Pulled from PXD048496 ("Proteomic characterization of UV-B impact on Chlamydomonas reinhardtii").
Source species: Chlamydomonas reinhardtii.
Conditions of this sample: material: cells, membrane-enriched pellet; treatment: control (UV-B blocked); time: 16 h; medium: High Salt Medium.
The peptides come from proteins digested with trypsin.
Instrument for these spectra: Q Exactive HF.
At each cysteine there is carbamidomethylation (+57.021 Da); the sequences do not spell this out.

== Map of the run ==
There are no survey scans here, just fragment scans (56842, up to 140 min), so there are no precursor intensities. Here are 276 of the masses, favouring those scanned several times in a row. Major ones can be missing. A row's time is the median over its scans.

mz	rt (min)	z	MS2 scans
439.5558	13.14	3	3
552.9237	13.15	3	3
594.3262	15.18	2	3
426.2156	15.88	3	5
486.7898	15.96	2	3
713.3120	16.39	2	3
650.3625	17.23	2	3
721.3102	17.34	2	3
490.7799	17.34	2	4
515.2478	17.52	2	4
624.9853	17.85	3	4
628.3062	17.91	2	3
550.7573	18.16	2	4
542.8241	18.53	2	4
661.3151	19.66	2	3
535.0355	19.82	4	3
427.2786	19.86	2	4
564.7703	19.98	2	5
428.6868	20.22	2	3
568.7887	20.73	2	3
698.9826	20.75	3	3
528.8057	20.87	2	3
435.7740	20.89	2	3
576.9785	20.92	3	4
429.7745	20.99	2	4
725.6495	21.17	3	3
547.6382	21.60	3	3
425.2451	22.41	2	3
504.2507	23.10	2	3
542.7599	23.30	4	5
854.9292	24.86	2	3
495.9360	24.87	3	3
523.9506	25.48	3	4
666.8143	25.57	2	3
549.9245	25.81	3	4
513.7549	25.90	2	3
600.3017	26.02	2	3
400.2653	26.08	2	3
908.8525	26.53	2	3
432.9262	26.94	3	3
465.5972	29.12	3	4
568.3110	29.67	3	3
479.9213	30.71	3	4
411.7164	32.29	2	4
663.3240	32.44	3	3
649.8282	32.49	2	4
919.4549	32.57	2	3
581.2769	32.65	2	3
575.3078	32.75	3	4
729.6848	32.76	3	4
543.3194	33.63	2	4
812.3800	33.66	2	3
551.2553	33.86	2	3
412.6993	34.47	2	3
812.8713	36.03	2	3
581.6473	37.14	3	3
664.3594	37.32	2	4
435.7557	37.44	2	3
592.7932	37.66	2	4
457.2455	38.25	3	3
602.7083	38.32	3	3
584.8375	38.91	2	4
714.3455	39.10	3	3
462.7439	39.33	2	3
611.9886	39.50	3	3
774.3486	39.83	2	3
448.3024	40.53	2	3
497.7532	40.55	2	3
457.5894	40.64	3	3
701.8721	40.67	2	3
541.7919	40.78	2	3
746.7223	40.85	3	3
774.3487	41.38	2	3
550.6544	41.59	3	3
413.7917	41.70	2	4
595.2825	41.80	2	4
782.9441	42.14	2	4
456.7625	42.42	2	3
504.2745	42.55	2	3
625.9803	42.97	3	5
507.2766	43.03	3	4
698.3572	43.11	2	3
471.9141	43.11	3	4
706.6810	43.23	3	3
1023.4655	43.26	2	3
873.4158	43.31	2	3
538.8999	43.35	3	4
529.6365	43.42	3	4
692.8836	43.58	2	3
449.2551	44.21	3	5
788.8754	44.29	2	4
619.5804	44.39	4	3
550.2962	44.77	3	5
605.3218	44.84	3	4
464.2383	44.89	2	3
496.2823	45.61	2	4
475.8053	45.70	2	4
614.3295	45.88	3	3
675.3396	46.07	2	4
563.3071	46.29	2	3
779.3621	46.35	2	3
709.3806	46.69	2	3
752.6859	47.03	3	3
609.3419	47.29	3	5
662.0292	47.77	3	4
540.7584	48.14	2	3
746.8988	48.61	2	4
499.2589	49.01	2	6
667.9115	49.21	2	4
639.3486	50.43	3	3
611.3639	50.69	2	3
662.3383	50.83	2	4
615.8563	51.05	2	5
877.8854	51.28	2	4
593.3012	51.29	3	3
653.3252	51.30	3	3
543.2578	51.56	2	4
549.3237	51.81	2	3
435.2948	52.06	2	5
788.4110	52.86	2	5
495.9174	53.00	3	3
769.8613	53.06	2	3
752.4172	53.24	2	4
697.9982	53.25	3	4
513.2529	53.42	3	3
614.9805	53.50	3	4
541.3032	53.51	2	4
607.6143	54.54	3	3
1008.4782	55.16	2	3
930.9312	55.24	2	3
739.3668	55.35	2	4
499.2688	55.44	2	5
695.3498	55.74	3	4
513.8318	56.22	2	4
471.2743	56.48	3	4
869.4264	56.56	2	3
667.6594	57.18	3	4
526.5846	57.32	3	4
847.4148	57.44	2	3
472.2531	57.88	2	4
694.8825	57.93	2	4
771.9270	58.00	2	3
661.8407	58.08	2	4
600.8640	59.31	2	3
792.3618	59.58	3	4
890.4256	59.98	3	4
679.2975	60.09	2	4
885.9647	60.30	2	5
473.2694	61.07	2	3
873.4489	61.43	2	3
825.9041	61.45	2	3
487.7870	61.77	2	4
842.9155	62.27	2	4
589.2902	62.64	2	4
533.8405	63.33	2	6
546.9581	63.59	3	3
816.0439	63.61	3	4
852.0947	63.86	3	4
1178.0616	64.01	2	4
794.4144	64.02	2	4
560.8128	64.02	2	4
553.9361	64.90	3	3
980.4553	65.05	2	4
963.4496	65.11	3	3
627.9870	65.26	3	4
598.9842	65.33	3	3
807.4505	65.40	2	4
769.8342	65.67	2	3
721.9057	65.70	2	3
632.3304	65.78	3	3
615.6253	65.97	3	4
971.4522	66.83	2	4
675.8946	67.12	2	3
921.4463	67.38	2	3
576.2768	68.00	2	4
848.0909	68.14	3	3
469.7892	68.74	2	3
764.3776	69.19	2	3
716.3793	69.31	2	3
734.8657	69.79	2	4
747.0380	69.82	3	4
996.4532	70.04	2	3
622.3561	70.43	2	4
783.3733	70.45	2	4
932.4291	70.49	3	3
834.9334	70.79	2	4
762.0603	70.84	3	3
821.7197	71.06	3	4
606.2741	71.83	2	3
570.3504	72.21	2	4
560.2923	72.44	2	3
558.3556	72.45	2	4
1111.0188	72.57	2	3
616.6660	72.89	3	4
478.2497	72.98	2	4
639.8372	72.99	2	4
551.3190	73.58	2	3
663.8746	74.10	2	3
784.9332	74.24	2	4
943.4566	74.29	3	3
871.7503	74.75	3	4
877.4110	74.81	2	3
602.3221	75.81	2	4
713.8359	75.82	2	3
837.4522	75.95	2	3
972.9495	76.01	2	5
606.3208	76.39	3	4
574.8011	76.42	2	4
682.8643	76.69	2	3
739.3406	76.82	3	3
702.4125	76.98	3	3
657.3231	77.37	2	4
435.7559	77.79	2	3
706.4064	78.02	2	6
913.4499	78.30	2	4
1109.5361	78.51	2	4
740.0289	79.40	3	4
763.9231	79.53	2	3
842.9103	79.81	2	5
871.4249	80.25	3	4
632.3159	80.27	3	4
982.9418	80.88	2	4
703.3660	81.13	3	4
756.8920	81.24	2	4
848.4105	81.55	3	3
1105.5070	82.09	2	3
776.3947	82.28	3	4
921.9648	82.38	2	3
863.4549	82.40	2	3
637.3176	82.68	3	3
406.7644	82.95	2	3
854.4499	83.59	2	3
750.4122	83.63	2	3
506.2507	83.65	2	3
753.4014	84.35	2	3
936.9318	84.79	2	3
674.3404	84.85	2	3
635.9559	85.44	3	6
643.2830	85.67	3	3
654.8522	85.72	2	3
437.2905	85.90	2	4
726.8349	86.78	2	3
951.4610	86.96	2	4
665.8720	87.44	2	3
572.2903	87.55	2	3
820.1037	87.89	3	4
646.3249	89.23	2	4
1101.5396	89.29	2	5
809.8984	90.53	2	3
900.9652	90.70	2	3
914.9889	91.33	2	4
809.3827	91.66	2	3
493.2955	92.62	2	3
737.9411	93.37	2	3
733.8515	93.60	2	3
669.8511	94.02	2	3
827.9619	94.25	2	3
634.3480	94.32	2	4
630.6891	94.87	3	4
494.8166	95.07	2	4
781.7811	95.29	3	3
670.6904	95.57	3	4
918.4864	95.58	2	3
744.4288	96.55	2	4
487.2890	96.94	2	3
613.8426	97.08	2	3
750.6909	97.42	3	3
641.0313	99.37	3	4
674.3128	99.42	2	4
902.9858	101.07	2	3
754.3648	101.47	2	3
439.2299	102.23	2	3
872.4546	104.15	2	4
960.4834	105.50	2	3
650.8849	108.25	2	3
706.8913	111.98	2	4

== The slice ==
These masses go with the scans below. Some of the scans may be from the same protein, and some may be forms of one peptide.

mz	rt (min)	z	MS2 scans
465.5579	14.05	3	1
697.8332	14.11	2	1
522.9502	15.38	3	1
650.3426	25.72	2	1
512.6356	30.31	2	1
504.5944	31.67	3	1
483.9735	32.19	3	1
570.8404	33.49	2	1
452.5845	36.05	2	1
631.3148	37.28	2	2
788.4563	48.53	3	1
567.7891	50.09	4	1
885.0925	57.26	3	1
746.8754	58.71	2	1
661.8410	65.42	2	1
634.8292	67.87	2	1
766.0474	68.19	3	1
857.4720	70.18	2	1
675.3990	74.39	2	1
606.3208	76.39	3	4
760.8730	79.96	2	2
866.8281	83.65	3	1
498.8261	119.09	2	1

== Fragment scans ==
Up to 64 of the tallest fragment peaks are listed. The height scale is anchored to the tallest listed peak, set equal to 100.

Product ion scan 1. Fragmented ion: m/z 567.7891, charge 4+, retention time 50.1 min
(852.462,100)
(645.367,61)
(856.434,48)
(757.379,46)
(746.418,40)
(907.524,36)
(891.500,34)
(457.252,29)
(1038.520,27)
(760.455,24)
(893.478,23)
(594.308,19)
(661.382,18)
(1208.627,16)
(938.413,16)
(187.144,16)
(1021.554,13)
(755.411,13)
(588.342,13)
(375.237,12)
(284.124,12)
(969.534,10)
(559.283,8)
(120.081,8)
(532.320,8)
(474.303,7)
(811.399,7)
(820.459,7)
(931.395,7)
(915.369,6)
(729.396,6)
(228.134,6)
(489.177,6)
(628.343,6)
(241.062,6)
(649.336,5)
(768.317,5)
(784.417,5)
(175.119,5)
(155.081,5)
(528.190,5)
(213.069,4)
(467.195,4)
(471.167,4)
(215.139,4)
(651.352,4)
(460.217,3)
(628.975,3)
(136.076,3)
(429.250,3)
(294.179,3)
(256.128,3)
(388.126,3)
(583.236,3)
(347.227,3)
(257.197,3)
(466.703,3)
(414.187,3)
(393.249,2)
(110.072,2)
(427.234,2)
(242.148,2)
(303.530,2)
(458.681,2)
Possible peptides:
1. TLAVGCHDLGQFIVYHPQGR | 0.90
From: V-type proton ATPase subunit H (CHLRE_01g027800v5, A8HQ97)
Explained peaks: 175.119 (y1); 457.252 (y4); 594.308 (y5); 757.379 (y6); 856.434 (y7); 969.534 (y8); 651.352 (y11++); 215.139 (b2); 1038.520 (b19-H2O++); 187.144 (a2); 228.134 (internal-AVG); 110.072 (immonium H); 120.081 (immonium F); 136.076 (immonium Y)

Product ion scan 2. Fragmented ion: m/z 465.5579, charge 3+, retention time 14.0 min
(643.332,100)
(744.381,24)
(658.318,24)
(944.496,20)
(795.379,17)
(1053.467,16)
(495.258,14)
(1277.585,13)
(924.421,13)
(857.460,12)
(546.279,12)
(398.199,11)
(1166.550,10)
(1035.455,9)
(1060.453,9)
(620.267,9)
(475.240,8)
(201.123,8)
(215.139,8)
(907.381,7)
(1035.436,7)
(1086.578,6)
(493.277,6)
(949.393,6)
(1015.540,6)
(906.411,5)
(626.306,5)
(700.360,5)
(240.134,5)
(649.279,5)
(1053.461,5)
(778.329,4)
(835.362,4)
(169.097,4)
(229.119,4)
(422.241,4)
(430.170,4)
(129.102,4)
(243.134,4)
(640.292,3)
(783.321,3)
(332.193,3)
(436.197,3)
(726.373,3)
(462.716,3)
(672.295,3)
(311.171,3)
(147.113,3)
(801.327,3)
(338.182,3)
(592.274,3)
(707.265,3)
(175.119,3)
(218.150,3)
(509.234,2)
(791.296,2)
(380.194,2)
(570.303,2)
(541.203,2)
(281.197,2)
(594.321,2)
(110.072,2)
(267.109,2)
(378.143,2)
Possible peptides:
1. VELEEHYYNAK | 0.99
From: UDP-sulfoquinovose synthase (SQD1, Q763T6)
Explained peaks: 147.113 (y1); 218.150 (y2); 332.193 (y3); 495.258 (y4); 658.318 (y5); 795.379 (y6); 924.421 (y7); 462.716 (y7++); 1053.461 (y8); 1166.550 (y9); 229.119 (b2); 129.102 (y1-H2O); 906.411 (y7-H2O); 1035.455 (y8-H2O); 1277.585 (y10-H2O); 201.123 (a2); 430.170 (internal-EHY); 509.234 (internal-LEEH); 110.072 (immonium H)
Probable second peptide in the scan: AAPAAASLTPAHYR [z=3] - 175.119 (y1); 240.134 (b3); 311.171 (b4); 338.182 (y2); 475.240 (y3); 546.279 (y4); 643.332 (y5); 744.381 (y6); 857.460 (y7); 944.496 (y8)

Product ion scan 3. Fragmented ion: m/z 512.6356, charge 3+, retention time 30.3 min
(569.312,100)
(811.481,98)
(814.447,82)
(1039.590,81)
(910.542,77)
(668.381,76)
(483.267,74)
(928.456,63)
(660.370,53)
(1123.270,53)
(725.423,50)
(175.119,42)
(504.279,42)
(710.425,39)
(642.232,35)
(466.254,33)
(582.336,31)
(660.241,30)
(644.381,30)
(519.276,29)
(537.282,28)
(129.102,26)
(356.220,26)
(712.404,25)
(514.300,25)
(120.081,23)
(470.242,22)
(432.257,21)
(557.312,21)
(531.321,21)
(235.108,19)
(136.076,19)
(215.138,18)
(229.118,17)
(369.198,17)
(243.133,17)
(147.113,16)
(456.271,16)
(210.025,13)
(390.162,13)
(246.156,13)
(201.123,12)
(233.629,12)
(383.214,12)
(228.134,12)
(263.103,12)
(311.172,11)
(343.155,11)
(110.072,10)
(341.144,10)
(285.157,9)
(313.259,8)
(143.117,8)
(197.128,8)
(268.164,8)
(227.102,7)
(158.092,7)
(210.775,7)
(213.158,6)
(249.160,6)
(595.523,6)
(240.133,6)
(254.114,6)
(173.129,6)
Possible peptides:
1. LGLNVEVTKVPNPR | 0.99
From: UDP-sulfoquinovose synthase (SQD1, Q763T6)
Explained peaks: 175.119 (y1); 483.267 (y4); 582.336 (y5); 710.425 (y6); 811.481 (y7); 910.542 (y8); 1039.590 (y9); 725.423 (b7); 158.092 (y1-NH3); 143.117 (a2); 285.157 (internal-GLN); 311.172 (internal-VPN)

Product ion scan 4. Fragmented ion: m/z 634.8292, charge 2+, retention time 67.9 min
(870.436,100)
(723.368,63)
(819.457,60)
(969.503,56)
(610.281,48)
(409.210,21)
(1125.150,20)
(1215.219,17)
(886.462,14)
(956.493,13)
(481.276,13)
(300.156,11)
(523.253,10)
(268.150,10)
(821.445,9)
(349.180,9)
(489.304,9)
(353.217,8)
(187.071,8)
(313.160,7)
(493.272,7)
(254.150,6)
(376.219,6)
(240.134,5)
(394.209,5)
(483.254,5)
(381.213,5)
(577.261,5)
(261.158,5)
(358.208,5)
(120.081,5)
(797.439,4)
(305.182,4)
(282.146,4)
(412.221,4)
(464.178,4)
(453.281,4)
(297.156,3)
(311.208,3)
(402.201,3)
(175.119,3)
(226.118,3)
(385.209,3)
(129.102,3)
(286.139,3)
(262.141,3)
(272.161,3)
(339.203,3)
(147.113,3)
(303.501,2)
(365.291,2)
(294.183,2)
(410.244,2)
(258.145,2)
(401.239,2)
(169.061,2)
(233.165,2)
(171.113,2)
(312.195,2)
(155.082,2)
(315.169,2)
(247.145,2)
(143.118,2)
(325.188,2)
Possible peptides:
1. EGIVFLSNFDK | 0.99
From: V-type proton ATPase subunit H (CHLRE_01g027800v5, A8HQ97)
Explained peaks: 147.113 (y1); 262.141 (y2); 409.210 (y3); 523.253 (y4); 610.281 (y5); 723.368 (y6); 870.436 (y7); 969.503 (y8); 187.071 (b2); 300.156 (b3); 129.102 (y1-H2O); 169.061 (b2-H2O); 282.146 (b3-H2O); 381.213 (b4-H2O); 272.161 (a3); 143.118 (internal-GI-CO); 171.113 (internal-GI); 233.165 (internal-FL-CO); 247.145 (internal-VF); 261.158 (internal-FL); 464.178 (internal-SNFD); 120.081 (immonium F)
Probable second peptide in the scan: ASVATAPGLAAAVGSSVLATGK [z=3] - 258.145 (b3); 305.182 (y3); 376.219 (y4); 489.304 (y5); 819.457 (y9)

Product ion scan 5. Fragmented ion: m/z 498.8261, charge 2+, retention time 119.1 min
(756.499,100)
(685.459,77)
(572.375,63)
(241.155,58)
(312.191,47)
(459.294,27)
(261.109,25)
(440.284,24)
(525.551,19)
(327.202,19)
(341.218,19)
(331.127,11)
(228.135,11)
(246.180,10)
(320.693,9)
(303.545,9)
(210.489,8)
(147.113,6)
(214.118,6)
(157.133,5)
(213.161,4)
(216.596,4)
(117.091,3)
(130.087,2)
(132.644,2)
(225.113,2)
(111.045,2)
Possible peptides:
1. TPLIKLSPK | 0.85
2. none of these | 0.15
From: Phosphatidate cytidylyltransferase (CHLRE_03g186200v5, A0A2K3DY25)
Explained peaks: 147.113 (y1); 572.375 (y5); 685.459 (y6); 312.191 (b3); 130.087 (y1-NH3)

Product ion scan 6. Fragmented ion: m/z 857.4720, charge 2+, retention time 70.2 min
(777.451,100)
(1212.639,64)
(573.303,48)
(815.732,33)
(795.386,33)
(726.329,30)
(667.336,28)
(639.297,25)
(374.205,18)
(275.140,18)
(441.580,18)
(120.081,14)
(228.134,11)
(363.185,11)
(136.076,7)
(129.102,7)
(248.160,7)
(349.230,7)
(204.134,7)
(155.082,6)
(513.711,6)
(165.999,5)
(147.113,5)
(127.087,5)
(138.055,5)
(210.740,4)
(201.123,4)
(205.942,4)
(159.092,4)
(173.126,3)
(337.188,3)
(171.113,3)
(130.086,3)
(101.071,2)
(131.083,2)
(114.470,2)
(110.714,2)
Possible peptides:
1. (+27.99)-FVVQAAVGHPLTVYGK | 0.40
2. none of these | 0.60
From: UDP-sulfoquinovose synthase (SQD1, Q763T6), if the peptide is right
Explained peaks: 147.113 (y1); 204.134 (y2); 777.451 (y7); 275.140 (b2); 374.205 (b3); 573.303 (b5); 129.102 (y1-H2O); 130.086 (y1-NH3); 228.134 (internal-AVG); 101.071 (immonium Q); 120.081 (immonium F); 136.076 (immonium Y)

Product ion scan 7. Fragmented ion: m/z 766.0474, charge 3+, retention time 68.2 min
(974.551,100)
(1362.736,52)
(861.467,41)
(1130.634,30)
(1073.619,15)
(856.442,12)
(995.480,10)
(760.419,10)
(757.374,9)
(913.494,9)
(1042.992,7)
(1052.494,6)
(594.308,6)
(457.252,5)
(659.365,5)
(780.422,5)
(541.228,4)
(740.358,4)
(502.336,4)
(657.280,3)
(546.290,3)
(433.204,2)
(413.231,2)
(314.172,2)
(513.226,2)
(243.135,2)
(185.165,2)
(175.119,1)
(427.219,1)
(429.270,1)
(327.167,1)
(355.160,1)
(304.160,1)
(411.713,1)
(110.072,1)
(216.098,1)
Possible peptides:
1. (+27.99)-TLAVGCHDLGQFIVYHPQGR | 0.35
2. none of these | 0.65
From: V-type proton ATPase subunit H (CHLRE_01g027800v5, A8HQ97), if the peptide is right
Explained peaks: 175.119 (y1); 457.252 (y4); 594.308 (y5); 757.374 (y6); 856.442 (y7); 243.135 (b2); 314.172 (b3); 1052.494 (b10); 110.072 (immonium H)

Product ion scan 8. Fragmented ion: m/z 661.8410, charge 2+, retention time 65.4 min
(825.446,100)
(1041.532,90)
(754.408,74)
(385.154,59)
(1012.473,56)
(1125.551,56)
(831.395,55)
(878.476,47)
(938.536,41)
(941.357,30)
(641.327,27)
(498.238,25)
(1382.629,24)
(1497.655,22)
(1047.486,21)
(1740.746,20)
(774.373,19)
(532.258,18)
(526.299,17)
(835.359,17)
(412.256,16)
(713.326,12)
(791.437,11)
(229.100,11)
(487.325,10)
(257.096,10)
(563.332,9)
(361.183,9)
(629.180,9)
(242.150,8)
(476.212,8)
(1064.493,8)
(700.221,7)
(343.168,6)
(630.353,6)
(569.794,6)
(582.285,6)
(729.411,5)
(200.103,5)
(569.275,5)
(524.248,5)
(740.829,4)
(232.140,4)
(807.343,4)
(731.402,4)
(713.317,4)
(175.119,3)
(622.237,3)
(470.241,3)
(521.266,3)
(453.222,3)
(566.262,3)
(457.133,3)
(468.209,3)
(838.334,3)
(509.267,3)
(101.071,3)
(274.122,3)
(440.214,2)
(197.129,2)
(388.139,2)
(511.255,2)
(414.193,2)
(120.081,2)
Possible peptides:
1. CIQ(-17.03)LAIDNPAPK | 0.75
2. none of these | 0.25
From: UDP-sulfoquinovose synthase (SQD1, Q763T6), if the peptide is right
Explained peaks: 412.256 (y4); 526.299 (y5); 641.327 (y6); 754.408 (y7); 825.446 (y8); 938.536 (y9); 274.122 (b2); 385.154 (b3); 498.238 (b4); 569.275 (b5); 509.267 (y5-NH3); 470.241 (a4); 440.214 (internal-IDNP)

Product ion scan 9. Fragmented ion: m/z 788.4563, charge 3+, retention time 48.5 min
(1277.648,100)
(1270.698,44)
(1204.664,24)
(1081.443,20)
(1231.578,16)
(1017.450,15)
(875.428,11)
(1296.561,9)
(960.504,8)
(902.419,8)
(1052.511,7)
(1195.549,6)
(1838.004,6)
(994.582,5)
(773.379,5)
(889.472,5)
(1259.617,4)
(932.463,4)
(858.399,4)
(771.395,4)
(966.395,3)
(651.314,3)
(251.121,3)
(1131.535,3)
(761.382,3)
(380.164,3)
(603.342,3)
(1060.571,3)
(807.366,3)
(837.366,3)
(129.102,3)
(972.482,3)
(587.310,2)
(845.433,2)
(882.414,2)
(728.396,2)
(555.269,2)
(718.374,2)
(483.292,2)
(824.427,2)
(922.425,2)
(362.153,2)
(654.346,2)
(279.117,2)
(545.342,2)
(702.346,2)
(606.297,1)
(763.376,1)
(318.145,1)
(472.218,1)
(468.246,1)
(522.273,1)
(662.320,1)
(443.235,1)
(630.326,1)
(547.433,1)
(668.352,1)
Possible peptides:
1. KVLVSPEVAAVPLKDVDGQLASK | 0.90
From: ATP syntase-associated protein ASA1 (Asa1, Q85KI7)
Explained peaks: 603.342 (y6); 718.374 (y7); 932.463 (y9); 1060.571 (y10); 1270.698 (y12); 994.582 (b10); 129.102 (y1-H2O); 522.273 (y10-NH3++)
Probable second peptide in the scan: VIAQAYDNPIPGYATPTTSNLR [z=3] - 483.292 (b5); 761.382 (b7); 875.428 (b8); 889.472 (y8); 960.504 (y9); 972.482 (b9); 1277.648 (y12)

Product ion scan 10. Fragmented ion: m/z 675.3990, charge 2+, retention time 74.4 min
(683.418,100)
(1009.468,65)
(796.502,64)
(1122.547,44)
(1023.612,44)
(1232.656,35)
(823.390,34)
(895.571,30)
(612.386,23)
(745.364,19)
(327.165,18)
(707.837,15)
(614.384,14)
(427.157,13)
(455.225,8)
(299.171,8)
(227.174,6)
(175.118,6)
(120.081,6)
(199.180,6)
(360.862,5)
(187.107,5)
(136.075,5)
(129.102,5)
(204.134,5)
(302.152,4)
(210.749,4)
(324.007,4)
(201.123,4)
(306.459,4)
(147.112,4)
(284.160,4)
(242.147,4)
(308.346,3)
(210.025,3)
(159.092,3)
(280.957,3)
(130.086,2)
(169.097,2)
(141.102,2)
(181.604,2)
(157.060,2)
Possible peptides:
1. (+27.99)-AGGLQVLPAVIQR | 0.85
2. none of these | 0.15
From: V-type proton ATPase subunit H (CHLRE_01g027800v5, A8HQ97)
Explained peaks: 175.118 (y1); 683.418 (y6); 796.502 (y7); 895.571 (y8); 157.060 (b2); 327.165 (b4); 455.225 (b5); 299.171 (a4); 141.102 (internal-PA-CO); 169.097 (internal-PA); 242.147 (internal-LQ)

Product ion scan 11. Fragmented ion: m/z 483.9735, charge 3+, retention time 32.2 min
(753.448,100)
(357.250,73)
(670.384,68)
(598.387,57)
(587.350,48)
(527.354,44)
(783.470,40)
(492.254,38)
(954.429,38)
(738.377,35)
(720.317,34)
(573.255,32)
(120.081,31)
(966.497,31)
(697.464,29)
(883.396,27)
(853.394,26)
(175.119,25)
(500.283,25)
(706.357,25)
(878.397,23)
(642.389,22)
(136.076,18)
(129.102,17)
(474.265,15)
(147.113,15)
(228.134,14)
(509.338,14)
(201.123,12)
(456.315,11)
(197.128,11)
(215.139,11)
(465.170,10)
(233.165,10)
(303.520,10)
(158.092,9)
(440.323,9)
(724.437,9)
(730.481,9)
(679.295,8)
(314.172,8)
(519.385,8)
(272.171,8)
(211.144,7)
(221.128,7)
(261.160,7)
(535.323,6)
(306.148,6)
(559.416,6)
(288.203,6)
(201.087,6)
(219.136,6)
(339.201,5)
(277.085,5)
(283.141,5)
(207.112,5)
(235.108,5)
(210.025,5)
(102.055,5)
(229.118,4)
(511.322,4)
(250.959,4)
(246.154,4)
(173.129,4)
Possible peptides:
1. KVLVSPEVAAVPLK | 0.99
From: ATP syntase-associated protein ASA1 (Asa1, Q85KI7)
Explained peaks: 147.113 (y1); 357.250 (y3); 456.315 (y4); 598.387 (y6); 697.464 (y7); 440.323 (b4); 527.354 (b5); 753.448 (b7); 129.102 (y1-H2O); 211.144 (b2-NH3); 509.338 (b5-H2O); 587.350 (b12-NH3++); 339.201 (internal-AAVP); 102.055 (immonium E)
Probable second peptide in the scan: RLTEVAPVIEAVR [z=3] - 175.119 (y1); 474.265 (y4); 500.283 (b4); 670.384 (b6); 783.470 (y7)

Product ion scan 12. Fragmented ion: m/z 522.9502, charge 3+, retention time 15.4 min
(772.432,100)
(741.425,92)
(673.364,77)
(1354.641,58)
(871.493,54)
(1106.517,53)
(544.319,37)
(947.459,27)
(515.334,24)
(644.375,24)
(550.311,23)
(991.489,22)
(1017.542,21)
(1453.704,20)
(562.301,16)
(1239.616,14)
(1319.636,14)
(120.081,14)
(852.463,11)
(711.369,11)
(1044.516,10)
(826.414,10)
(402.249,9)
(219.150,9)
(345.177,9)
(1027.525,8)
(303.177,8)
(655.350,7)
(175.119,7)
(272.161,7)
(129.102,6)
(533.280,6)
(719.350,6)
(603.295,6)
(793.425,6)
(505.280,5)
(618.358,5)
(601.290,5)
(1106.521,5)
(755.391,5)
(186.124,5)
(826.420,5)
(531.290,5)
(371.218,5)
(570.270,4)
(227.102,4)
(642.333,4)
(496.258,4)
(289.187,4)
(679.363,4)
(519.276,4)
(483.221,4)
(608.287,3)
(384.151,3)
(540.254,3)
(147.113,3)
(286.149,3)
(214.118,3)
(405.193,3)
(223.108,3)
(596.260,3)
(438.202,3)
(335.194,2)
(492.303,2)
Possible peptides:
1. KQVGHFEPELVAGR | 0.99
From: ATP syntase-associated protein ASA1 (Asa1, Q85KI7)
Explained peaks: 175.119 (y1); 303.177 (y3); 402.249 (y4); 515.334 (y5); 644.375 (y6); 741.425 (y7); 371.218 (y7++); 1017.542 (y9); 550.311 (b5); 826.420 (b7); 286.149 (y3-NH3); 852.463 (y8-H2O); 711.369 (y13-NH3++); 120.081 (b2-H2O++); 533.280 (b5-NH3); 679.363 (b6-H2O)

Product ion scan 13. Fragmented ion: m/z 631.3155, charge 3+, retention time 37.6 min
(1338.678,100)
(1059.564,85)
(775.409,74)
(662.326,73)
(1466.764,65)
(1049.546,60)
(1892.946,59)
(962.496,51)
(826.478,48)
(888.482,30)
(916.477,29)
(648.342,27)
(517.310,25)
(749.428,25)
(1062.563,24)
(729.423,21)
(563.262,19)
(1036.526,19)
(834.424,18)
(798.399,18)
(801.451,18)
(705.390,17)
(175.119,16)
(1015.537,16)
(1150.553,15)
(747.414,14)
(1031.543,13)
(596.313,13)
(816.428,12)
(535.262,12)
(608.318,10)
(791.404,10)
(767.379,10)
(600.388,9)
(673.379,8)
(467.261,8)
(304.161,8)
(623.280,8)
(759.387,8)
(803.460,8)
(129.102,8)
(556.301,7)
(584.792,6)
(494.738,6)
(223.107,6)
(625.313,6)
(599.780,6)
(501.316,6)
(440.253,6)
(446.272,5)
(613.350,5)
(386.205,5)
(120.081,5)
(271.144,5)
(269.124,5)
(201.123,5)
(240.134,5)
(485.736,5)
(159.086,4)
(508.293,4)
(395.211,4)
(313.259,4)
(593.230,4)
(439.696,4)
Possible peptides:
1. (-17.03)-QNAEKFEERDFQVLR | 0.99
From: V-type proton ATPase subunit H (CHLRE_01g027800v5, A8HQ97)
Explained peaks: 175.119 (y1); 467.261 (y7++); 1062.563 (y8); 596.313 (y9++); 1338.678 (y10); 1466.764 (y11); 798.399 (y12++); 916.477 (y7-NH3); 269.124 (a3); 625.313 (precursor-H2O+++); 120.081 (immonium F)

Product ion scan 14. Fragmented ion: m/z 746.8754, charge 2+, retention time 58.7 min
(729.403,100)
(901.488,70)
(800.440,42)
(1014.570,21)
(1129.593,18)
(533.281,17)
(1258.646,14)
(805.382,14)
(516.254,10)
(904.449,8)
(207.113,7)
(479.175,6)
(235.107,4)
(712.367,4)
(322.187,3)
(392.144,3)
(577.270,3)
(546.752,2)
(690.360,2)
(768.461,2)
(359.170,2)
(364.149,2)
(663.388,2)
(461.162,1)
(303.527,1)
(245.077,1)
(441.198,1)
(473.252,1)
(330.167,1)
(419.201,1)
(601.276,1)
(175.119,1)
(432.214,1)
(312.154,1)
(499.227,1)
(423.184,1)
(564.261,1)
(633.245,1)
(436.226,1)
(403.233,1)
Possible peptides:
1. SFEDLTAPVPNFR | 0.99
From: ATP syntase-associated protein ASA1 (Asa1, Q85KI7)
Explained peaks: 175.119 (y1); 322.187 (y2); 436.226 (y3); 533.281 (y4); 729.403 (y6); 800.440 (y7); 901.488 (y8); 1014.570 (y9); 1129.593 (y10); 1258.646 (y11); 235.107 (b2); 364.149 (b3); 479.175 (b4); 419.201 (y3-NH3); 516.254 (y4-NH3); 461.162 (b4-H2O); 207.113 (a2); 245.077 (internal-ED); 312.154 (internal-DLT-H2O); 330.167 (internal-DLT); 359.170 (internal-PNF); 392.144 (internal-FED)

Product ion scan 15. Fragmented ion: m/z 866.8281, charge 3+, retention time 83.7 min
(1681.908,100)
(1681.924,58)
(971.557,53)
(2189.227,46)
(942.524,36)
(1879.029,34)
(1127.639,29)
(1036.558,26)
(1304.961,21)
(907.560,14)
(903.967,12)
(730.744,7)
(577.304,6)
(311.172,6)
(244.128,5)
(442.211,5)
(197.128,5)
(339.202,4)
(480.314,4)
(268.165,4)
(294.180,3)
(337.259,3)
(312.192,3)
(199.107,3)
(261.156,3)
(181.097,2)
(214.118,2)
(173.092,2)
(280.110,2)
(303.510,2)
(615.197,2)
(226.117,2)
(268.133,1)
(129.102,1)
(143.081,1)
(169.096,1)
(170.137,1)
Possible peptides:
1. AAAPVPTLPVPSWALGKPVSLDAVNK | 0.90
From: ATP syntase-associated protein ASA1 (Asa1, Q85KI7)
Explained peaks: 261.156 (y2); 942.524 (y9); 1127.639 (y11); 1681.924 (y16); 2189.227 (y21); 143.081 (b2); 214.118 (b3); 311.172 (b4); 129.102 (y1-H2O); 244.128 (y2-NH3); 268.165 (internal-APV); 294.180 (internal-PVP); 312.192 (internal-PTL); 339.202 (internal-AAPV); 442.211 (internal-PSWA)

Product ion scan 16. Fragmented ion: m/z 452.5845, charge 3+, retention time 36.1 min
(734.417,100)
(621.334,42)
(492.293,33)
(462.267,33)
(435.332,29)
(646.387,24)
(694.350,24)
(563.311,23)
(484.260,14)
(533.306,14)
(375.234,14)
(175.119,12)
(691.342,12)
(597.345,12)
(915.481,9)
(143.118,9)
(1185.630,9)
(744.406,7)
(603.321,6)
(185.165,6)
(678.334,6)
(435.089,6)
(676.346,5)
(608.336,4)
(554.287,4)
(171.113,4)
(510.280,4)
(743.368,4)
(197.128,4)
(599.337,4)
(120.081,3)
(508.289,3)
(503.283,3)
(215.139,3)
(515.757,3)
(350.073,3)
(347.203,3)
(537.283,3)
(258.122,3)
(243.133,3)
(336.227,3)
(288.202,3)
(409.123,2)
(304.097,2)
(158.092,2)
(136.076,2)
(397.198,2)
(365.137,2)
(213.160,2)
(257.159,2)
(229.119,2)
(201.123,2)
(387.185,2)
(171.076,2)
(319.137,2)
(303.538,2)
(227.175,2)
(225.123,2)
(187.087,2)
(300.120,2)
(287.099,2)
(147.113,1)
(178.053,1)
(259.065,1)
Possible peptides:
1. VLLDGNFIHATR | 0.90
From: UTP23 sensor motif region domain-containing protein (CHLRE_11g480800v5, A0A2K3D8Q4)
Explained peaks: 175.119 (y1); 347.203 (y3); 484.260 (y4); 597.345 (y5); 744.406 (y6); 915.481 (y8); 515.757 (y9++); 213.160 (b2); 158.092 (y1-NH3); 185.165 (a2); 120.081 (immonium F)

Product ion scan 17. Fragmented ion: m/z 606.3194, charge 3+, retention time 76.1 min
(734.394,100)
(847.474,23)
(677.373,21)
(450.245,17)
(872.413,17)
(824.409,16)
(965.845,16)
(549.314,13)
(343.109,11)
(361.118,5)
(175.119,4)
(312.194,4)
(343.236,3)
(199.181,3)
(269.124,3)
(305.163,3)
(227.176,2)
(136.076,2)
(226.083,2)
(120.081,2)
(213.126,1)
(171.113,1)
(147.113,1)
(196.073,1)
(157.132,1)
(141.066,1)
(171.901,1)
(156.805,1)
Possible peptides:
1. LLAADEEEVLGGAVGAFR | 0.90
From: Uncharacterized protein (CHLRE_06g300550v5, A0A2K3DQY7)
Explained peaks: 175.119 (y1); 450.245 (y4); 549.314 (y5); 677.373 (y7); 734.394 (y8); 847.474 (y9); 227.176 (b2); 305.163 (y2-NH3); 199.181 (a2); 171.113 (internal-LG); 120.081 (immonium F)

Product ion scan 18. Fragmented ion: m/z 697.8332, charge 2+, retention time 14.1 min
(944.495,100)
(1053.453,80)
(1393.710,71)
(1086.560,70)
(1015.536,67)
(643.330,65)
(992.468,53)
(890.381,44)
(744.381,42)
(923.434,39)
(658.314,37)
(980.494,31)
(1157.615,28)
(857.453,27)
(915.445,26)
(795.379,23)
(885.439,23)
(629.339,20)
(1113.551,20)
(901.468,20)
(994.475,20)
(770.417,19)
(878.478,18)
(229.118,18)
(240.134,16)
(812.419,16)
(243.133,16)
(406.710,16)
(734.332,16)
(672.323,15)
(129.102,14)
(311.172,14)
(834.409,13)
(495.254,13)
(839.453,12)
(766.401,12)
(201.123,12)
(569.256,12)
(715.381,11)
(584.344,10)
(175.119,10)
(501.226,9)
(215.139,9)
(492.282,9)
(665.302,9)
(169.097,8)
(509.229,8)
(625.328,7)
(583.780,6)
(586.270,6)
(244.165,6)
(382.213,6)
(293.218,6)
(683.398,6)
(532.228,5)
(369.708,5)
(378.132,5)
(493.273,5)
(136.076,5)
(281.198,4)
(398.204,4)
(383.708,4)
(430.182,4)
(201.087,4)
The same neutral mass as scan 2, in a different charge state and at about the same time. The peaks in common include scan 2's b2, y4, y5, y6 and y8.
Possible peptides:
1. VELEEHYYNAK | 0.90
From: UDP-sulfoquinovose synthase (SQD1, Q763T6)
Explained peaks: 495.254 (y4); 658.314 (y5); 795.379 (y6); 1053.453 (y8); 583.780 (y9++); 229.118 (b2); 129.102 (y1-H2O); 201.123 (a2); 136.076 (immonium Y)

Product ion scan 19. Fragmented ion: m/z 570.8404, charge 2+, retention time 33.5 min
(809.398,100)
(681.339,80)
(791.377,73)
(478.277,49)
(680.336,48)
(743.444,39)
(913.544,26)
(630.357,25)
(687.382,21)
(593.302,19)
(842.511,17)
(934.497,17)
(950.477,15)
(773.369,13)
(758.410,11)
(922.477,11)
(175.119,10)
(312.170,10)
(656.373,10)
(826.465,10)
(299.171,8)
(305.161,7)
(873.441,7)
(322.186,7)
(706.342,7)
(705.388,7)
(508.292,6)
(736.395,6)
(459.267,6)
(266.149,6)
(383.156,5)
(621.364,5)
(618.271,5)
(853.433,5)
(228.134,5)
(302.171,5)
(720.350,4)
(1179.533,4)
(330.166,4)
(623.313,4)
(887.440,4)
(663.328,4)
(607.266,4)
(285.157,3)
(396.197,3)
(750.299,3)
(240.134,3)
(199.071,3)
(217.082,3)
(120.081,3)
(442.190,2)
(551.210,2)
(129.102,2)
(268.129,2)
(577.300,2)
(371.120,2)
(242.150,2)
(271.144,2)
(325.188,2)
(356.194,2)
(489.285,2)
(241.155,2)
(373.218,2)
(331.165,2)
Possible peptides:
1. INAVLGSLPTR | 0.99
From: Lipid-binding serum glycoprotein C-terminal domain-containing protein (CHLRE_06g278122v5, A0A2K3DNW6)
Explained peaks: 175.119 (y1); 373.218 (y3); 630.357 (y6); 743.444 (y7); 842.511 (y8); 913.544 (y9); 228.134 (b2); 299.171 (b3); 356.194 (y3-NH3)

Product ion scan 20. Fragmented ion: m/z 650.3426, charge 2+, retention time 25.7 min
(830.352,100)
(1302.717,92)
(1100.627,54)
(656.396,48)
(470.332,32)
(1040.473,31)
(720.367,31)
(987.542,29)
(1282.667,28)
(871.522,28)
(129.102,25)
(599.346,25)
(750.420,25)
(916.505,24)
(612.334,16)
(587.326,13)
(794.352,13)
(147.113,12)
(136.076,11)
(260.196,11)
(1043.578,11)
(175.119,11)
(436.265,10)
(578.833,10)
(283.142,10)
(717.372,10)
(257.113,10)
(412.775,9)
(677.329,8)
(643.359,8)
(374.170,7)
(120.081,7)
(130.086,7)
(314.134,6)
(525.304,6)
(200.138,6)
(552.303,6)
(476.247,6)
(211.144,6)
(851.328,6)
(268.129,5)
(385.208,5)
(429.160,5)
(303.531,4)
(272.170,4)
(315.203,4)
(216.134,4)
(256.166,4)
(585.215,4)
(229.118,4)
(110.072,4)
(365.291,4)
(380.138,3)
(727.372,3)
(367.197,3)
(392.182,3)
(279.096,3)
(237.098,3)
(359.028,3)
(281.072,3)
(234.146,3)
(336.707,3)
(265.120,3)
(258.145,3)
Possible peptides:
1. (+27.99)-DLGDSKGEPLLK | 0.85
2. none of these | 0.15
From: ATP syntase-associated protein ASA1 (Asa1, Q85KI7)
Explained peaks: 147.113 (y1); 260.196 (y2); 470.332 (y4); 656.396 (y6); 871.522 (y8); 436.265 (y8++); 1043.578 (y10); 578.833 (y11++); 257.113 (b2); 314.134 (b3); 429.160 (b4); 830.352 (b8); 129.102 (y1-H2O); 130.086 (y1-NH3); 229.118 (a2)

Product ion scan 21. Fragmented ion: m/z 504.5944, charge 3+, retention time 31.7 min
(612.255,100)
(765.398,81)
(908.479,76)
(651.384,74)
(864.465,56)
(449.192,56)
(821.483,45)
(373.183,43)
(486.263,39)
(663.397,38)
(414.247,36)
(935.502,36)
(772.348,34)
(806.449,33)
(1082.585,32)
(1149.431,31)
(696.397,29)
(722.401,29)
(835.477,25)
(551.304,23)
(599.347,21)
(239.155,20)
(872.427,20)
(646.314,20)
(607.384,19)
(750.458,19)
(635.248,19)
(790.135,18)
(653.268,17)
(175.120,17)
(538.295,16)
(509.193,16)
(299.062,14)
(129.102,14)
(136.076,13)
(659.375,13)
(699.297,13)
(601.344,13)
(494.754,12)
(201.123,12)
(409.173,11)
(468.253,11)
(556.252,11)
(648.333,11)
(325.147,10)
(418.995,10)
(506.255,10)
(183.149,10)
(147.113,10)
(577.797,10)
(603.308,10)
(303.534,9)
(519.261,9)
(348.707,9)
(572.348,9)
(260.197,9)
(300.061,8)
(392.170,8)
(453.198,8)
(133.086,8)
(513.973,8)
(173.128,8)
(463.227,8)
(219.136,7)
Possible peptides:
1. M(+15.99)SHHPALDSFLLK | 0.90
From: ATP syntase-associated protein ASA1 (Asa1, Q85KI7)
Explained peaks: 147.113 (y1); 260.197 (y2); 607.384 (y5); 722.401 (y6); 835.477 (y7); 509.193 (b4); 453.198 (b8++); 129.102 (y1-H2O); 772.348 (b7-H2O)

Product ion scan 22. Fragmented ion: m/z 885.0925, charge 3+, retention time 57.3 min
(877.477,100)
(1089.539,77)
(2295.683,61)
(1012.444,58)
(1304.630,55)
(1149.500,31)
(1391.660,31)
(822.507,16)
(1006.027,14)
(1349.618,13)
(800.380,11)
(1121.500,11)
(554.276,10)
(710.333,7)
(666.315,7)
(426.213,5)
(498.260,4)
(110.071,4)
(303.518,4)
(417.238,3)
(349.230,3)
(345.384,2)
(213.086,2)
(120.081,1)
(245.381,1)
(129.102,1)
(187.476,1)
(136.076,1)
Possible peptides:
1. (+27.99)-LFHQQSDQHLSSQPDPYTVLER | 0.35
2. none of these | 0.65
From: V-type proton ATPase subunit H (CHLRE_01g027800v5, A8HQ97), if the peptide is right
Explained peaks: 417.238 (y3); 877.477 (y7); 1089.539 (y9); 1304.630 (y11); 1391.660 (y12); 426.213 (b3); 554.276 (b4); 1012.444 (b8); 1149.500 (b9); 1349.618 (b11); 666.315 (b11-H2O++); 1121.500 (a9); 213.086 (internal-PD); 110.071 (immonium H); 120.081 (immonium F); 136.076 (immonium Y)

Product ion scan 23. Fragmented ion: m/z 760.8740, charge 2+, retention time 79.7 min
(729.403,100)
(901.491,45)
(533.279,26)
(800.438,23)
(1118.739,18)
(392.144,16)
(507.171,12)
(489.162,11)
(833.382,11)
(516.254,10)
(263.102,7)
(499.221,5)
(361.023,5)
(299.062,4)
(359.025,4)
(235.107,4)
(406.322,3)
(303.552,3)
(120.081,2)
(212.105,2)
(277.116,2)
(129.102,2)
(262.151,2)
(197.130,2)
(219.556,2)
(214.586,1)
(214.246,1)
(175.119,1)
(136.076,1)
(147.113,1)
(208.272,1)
Against scan 14, the neutral mass is about 28.00 Da heavier. The peaks in common include scan 14's y1, y4, y6, y7 and y8. Moved by the same mass: that scan's b2 to 263.102, b3 to 392.144, b4 to 507.171.
Possible peptides:
1. (+27.99)-SFEDLTAPVPNFR | 0.85
2. none of these | 0.15
From: ATP syntase-associated protein ASA1 (Asa1, Q85KI7)
Explained peaks: 175.119 (y1); 533.279 (y4); 729.403 (y6); 800.438 (y7); 901.491 (y8); 263.102 (b2); 392.144 (b3); 507.171 (b4); 516.254 (y4-NH3); 489.162 (b4-H2O); 235.107 (a2); 197.130 (internal-PV); 212.105 (internal-PN); 277.116 (internal-FE); 120.081 (immonium F)

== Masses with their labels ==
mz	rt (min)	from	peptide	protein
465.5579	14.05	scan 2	VELEEHYYNAK	SQD1
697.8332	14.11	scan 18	VELEEHYYNAK	SQD1
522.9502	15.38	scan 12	KQVGHFEPELVAGR	Asa1
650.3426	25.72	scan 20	(+27.99)-DLGDSKGEPLLK	Asa1
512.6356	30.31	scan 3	LGLNVEVTKVPNPR	SQD1
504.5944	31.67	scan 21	M(+15.99)SHHPALDSFLLK	Asa1
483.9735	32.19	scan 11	KVLVSPEVAAVPLK	Asa1
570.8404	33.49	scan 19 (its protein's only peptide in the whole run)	INAVLGSLPTR	Lipid-binding serum glycoprotein C-terminal domain-containing protein (A0A2K3DNW6) (rests on one peptide)
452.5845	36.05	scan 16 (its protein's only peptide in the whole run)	VLLDGNFIHATR	UTP23 sensor motif region domain-containing protein (A0A2K3D8Q4) (rests on one peptide)
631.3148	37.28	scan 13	(-17.03)-QNAEKFEERDFQVLR	V-type proton ATPase subunit H (A8HQ97)
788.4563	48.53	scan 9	KVLVSPEVAAVPLKDVDGQLASK	Asa1
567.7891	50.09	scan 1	TLAVGCHDLGQFIVYHPQGR	V-type proton ATPase subunit H (A8HQ97)
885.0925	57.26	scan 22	(+27.99)-LFHQQSDQHLSSQPDPYTVLER (only a guess)	V-type proton ATPase subunit H (A8HQ97), if the peptide is right
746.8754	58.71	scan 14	SFEDLTAPVPNFR	Asa1
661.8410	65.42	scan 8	CIQ(-17.03)LAIDNPAPK (uncertain)	SQD1, if the peptide is right
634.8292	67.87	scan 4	EGIVFLSNFDK	V-type proton ATPase subunit H (A8HQ97)
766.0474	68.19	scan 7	(+27.99)-TLAVGCHDLGQFIVYHPQGR (only a guess)	V-type proton ATPase subunit H (A8HQ97), if the peptide is right
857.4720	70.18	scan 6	(+27.99)-FVVQAAVGHPLTVYGK (only a guess)	SQD1, if the peptide is right
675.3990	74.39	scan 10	(+27.99)-AGGLQVLPAVIQR	V-type proton ATPase subunit H (A8HQ97)
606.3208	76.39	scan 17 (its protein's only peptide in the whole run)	LLAADEEEVLGGAVGAFR	Uncharacterized protein (A0A2K3DQY7) (rests on one peptide)
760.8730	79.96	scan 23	(+27.99)-SFEDLTAPVPNFR	Asa1
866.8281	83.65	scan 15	AAAPVPTLPVPSWALGKPVSLDAVNK	Asa1
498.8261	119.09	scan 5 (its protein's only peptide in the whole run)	TPLIKLSPK	Phosphatidate cytidylyltransferase (A0A2K3DY25) (rests on one peptide)

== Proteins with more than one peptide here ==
- Scans 1, 4, 10 and 13: 4 peptides of V-type proton ATPase subunit H (CHLRE_01g027800v5, A8HQ97). These scans cover residues 214-226, 336-346, 370-384 and 398-417 of its 463 residues. Scans 7 and 22 may belong here too.
- Scans 2, 3 and 18: 2 peptides of UDP-sulfoquinovose synthase (SQD1, Q763T6). These scans cover residues 395-419 of its 479 residues. Scans 6 and 8 may belong here too.
- Scans 9, 11, 12, 14, 15, 20, 21 and 23: 7 peptides of ATP syntase-associated protein ASA1 (Asa1, Q85KI7). These scans cover residues 70-81, 87-99, 146-171, 221-243, 269-281 and 561-574 of its 576 residues.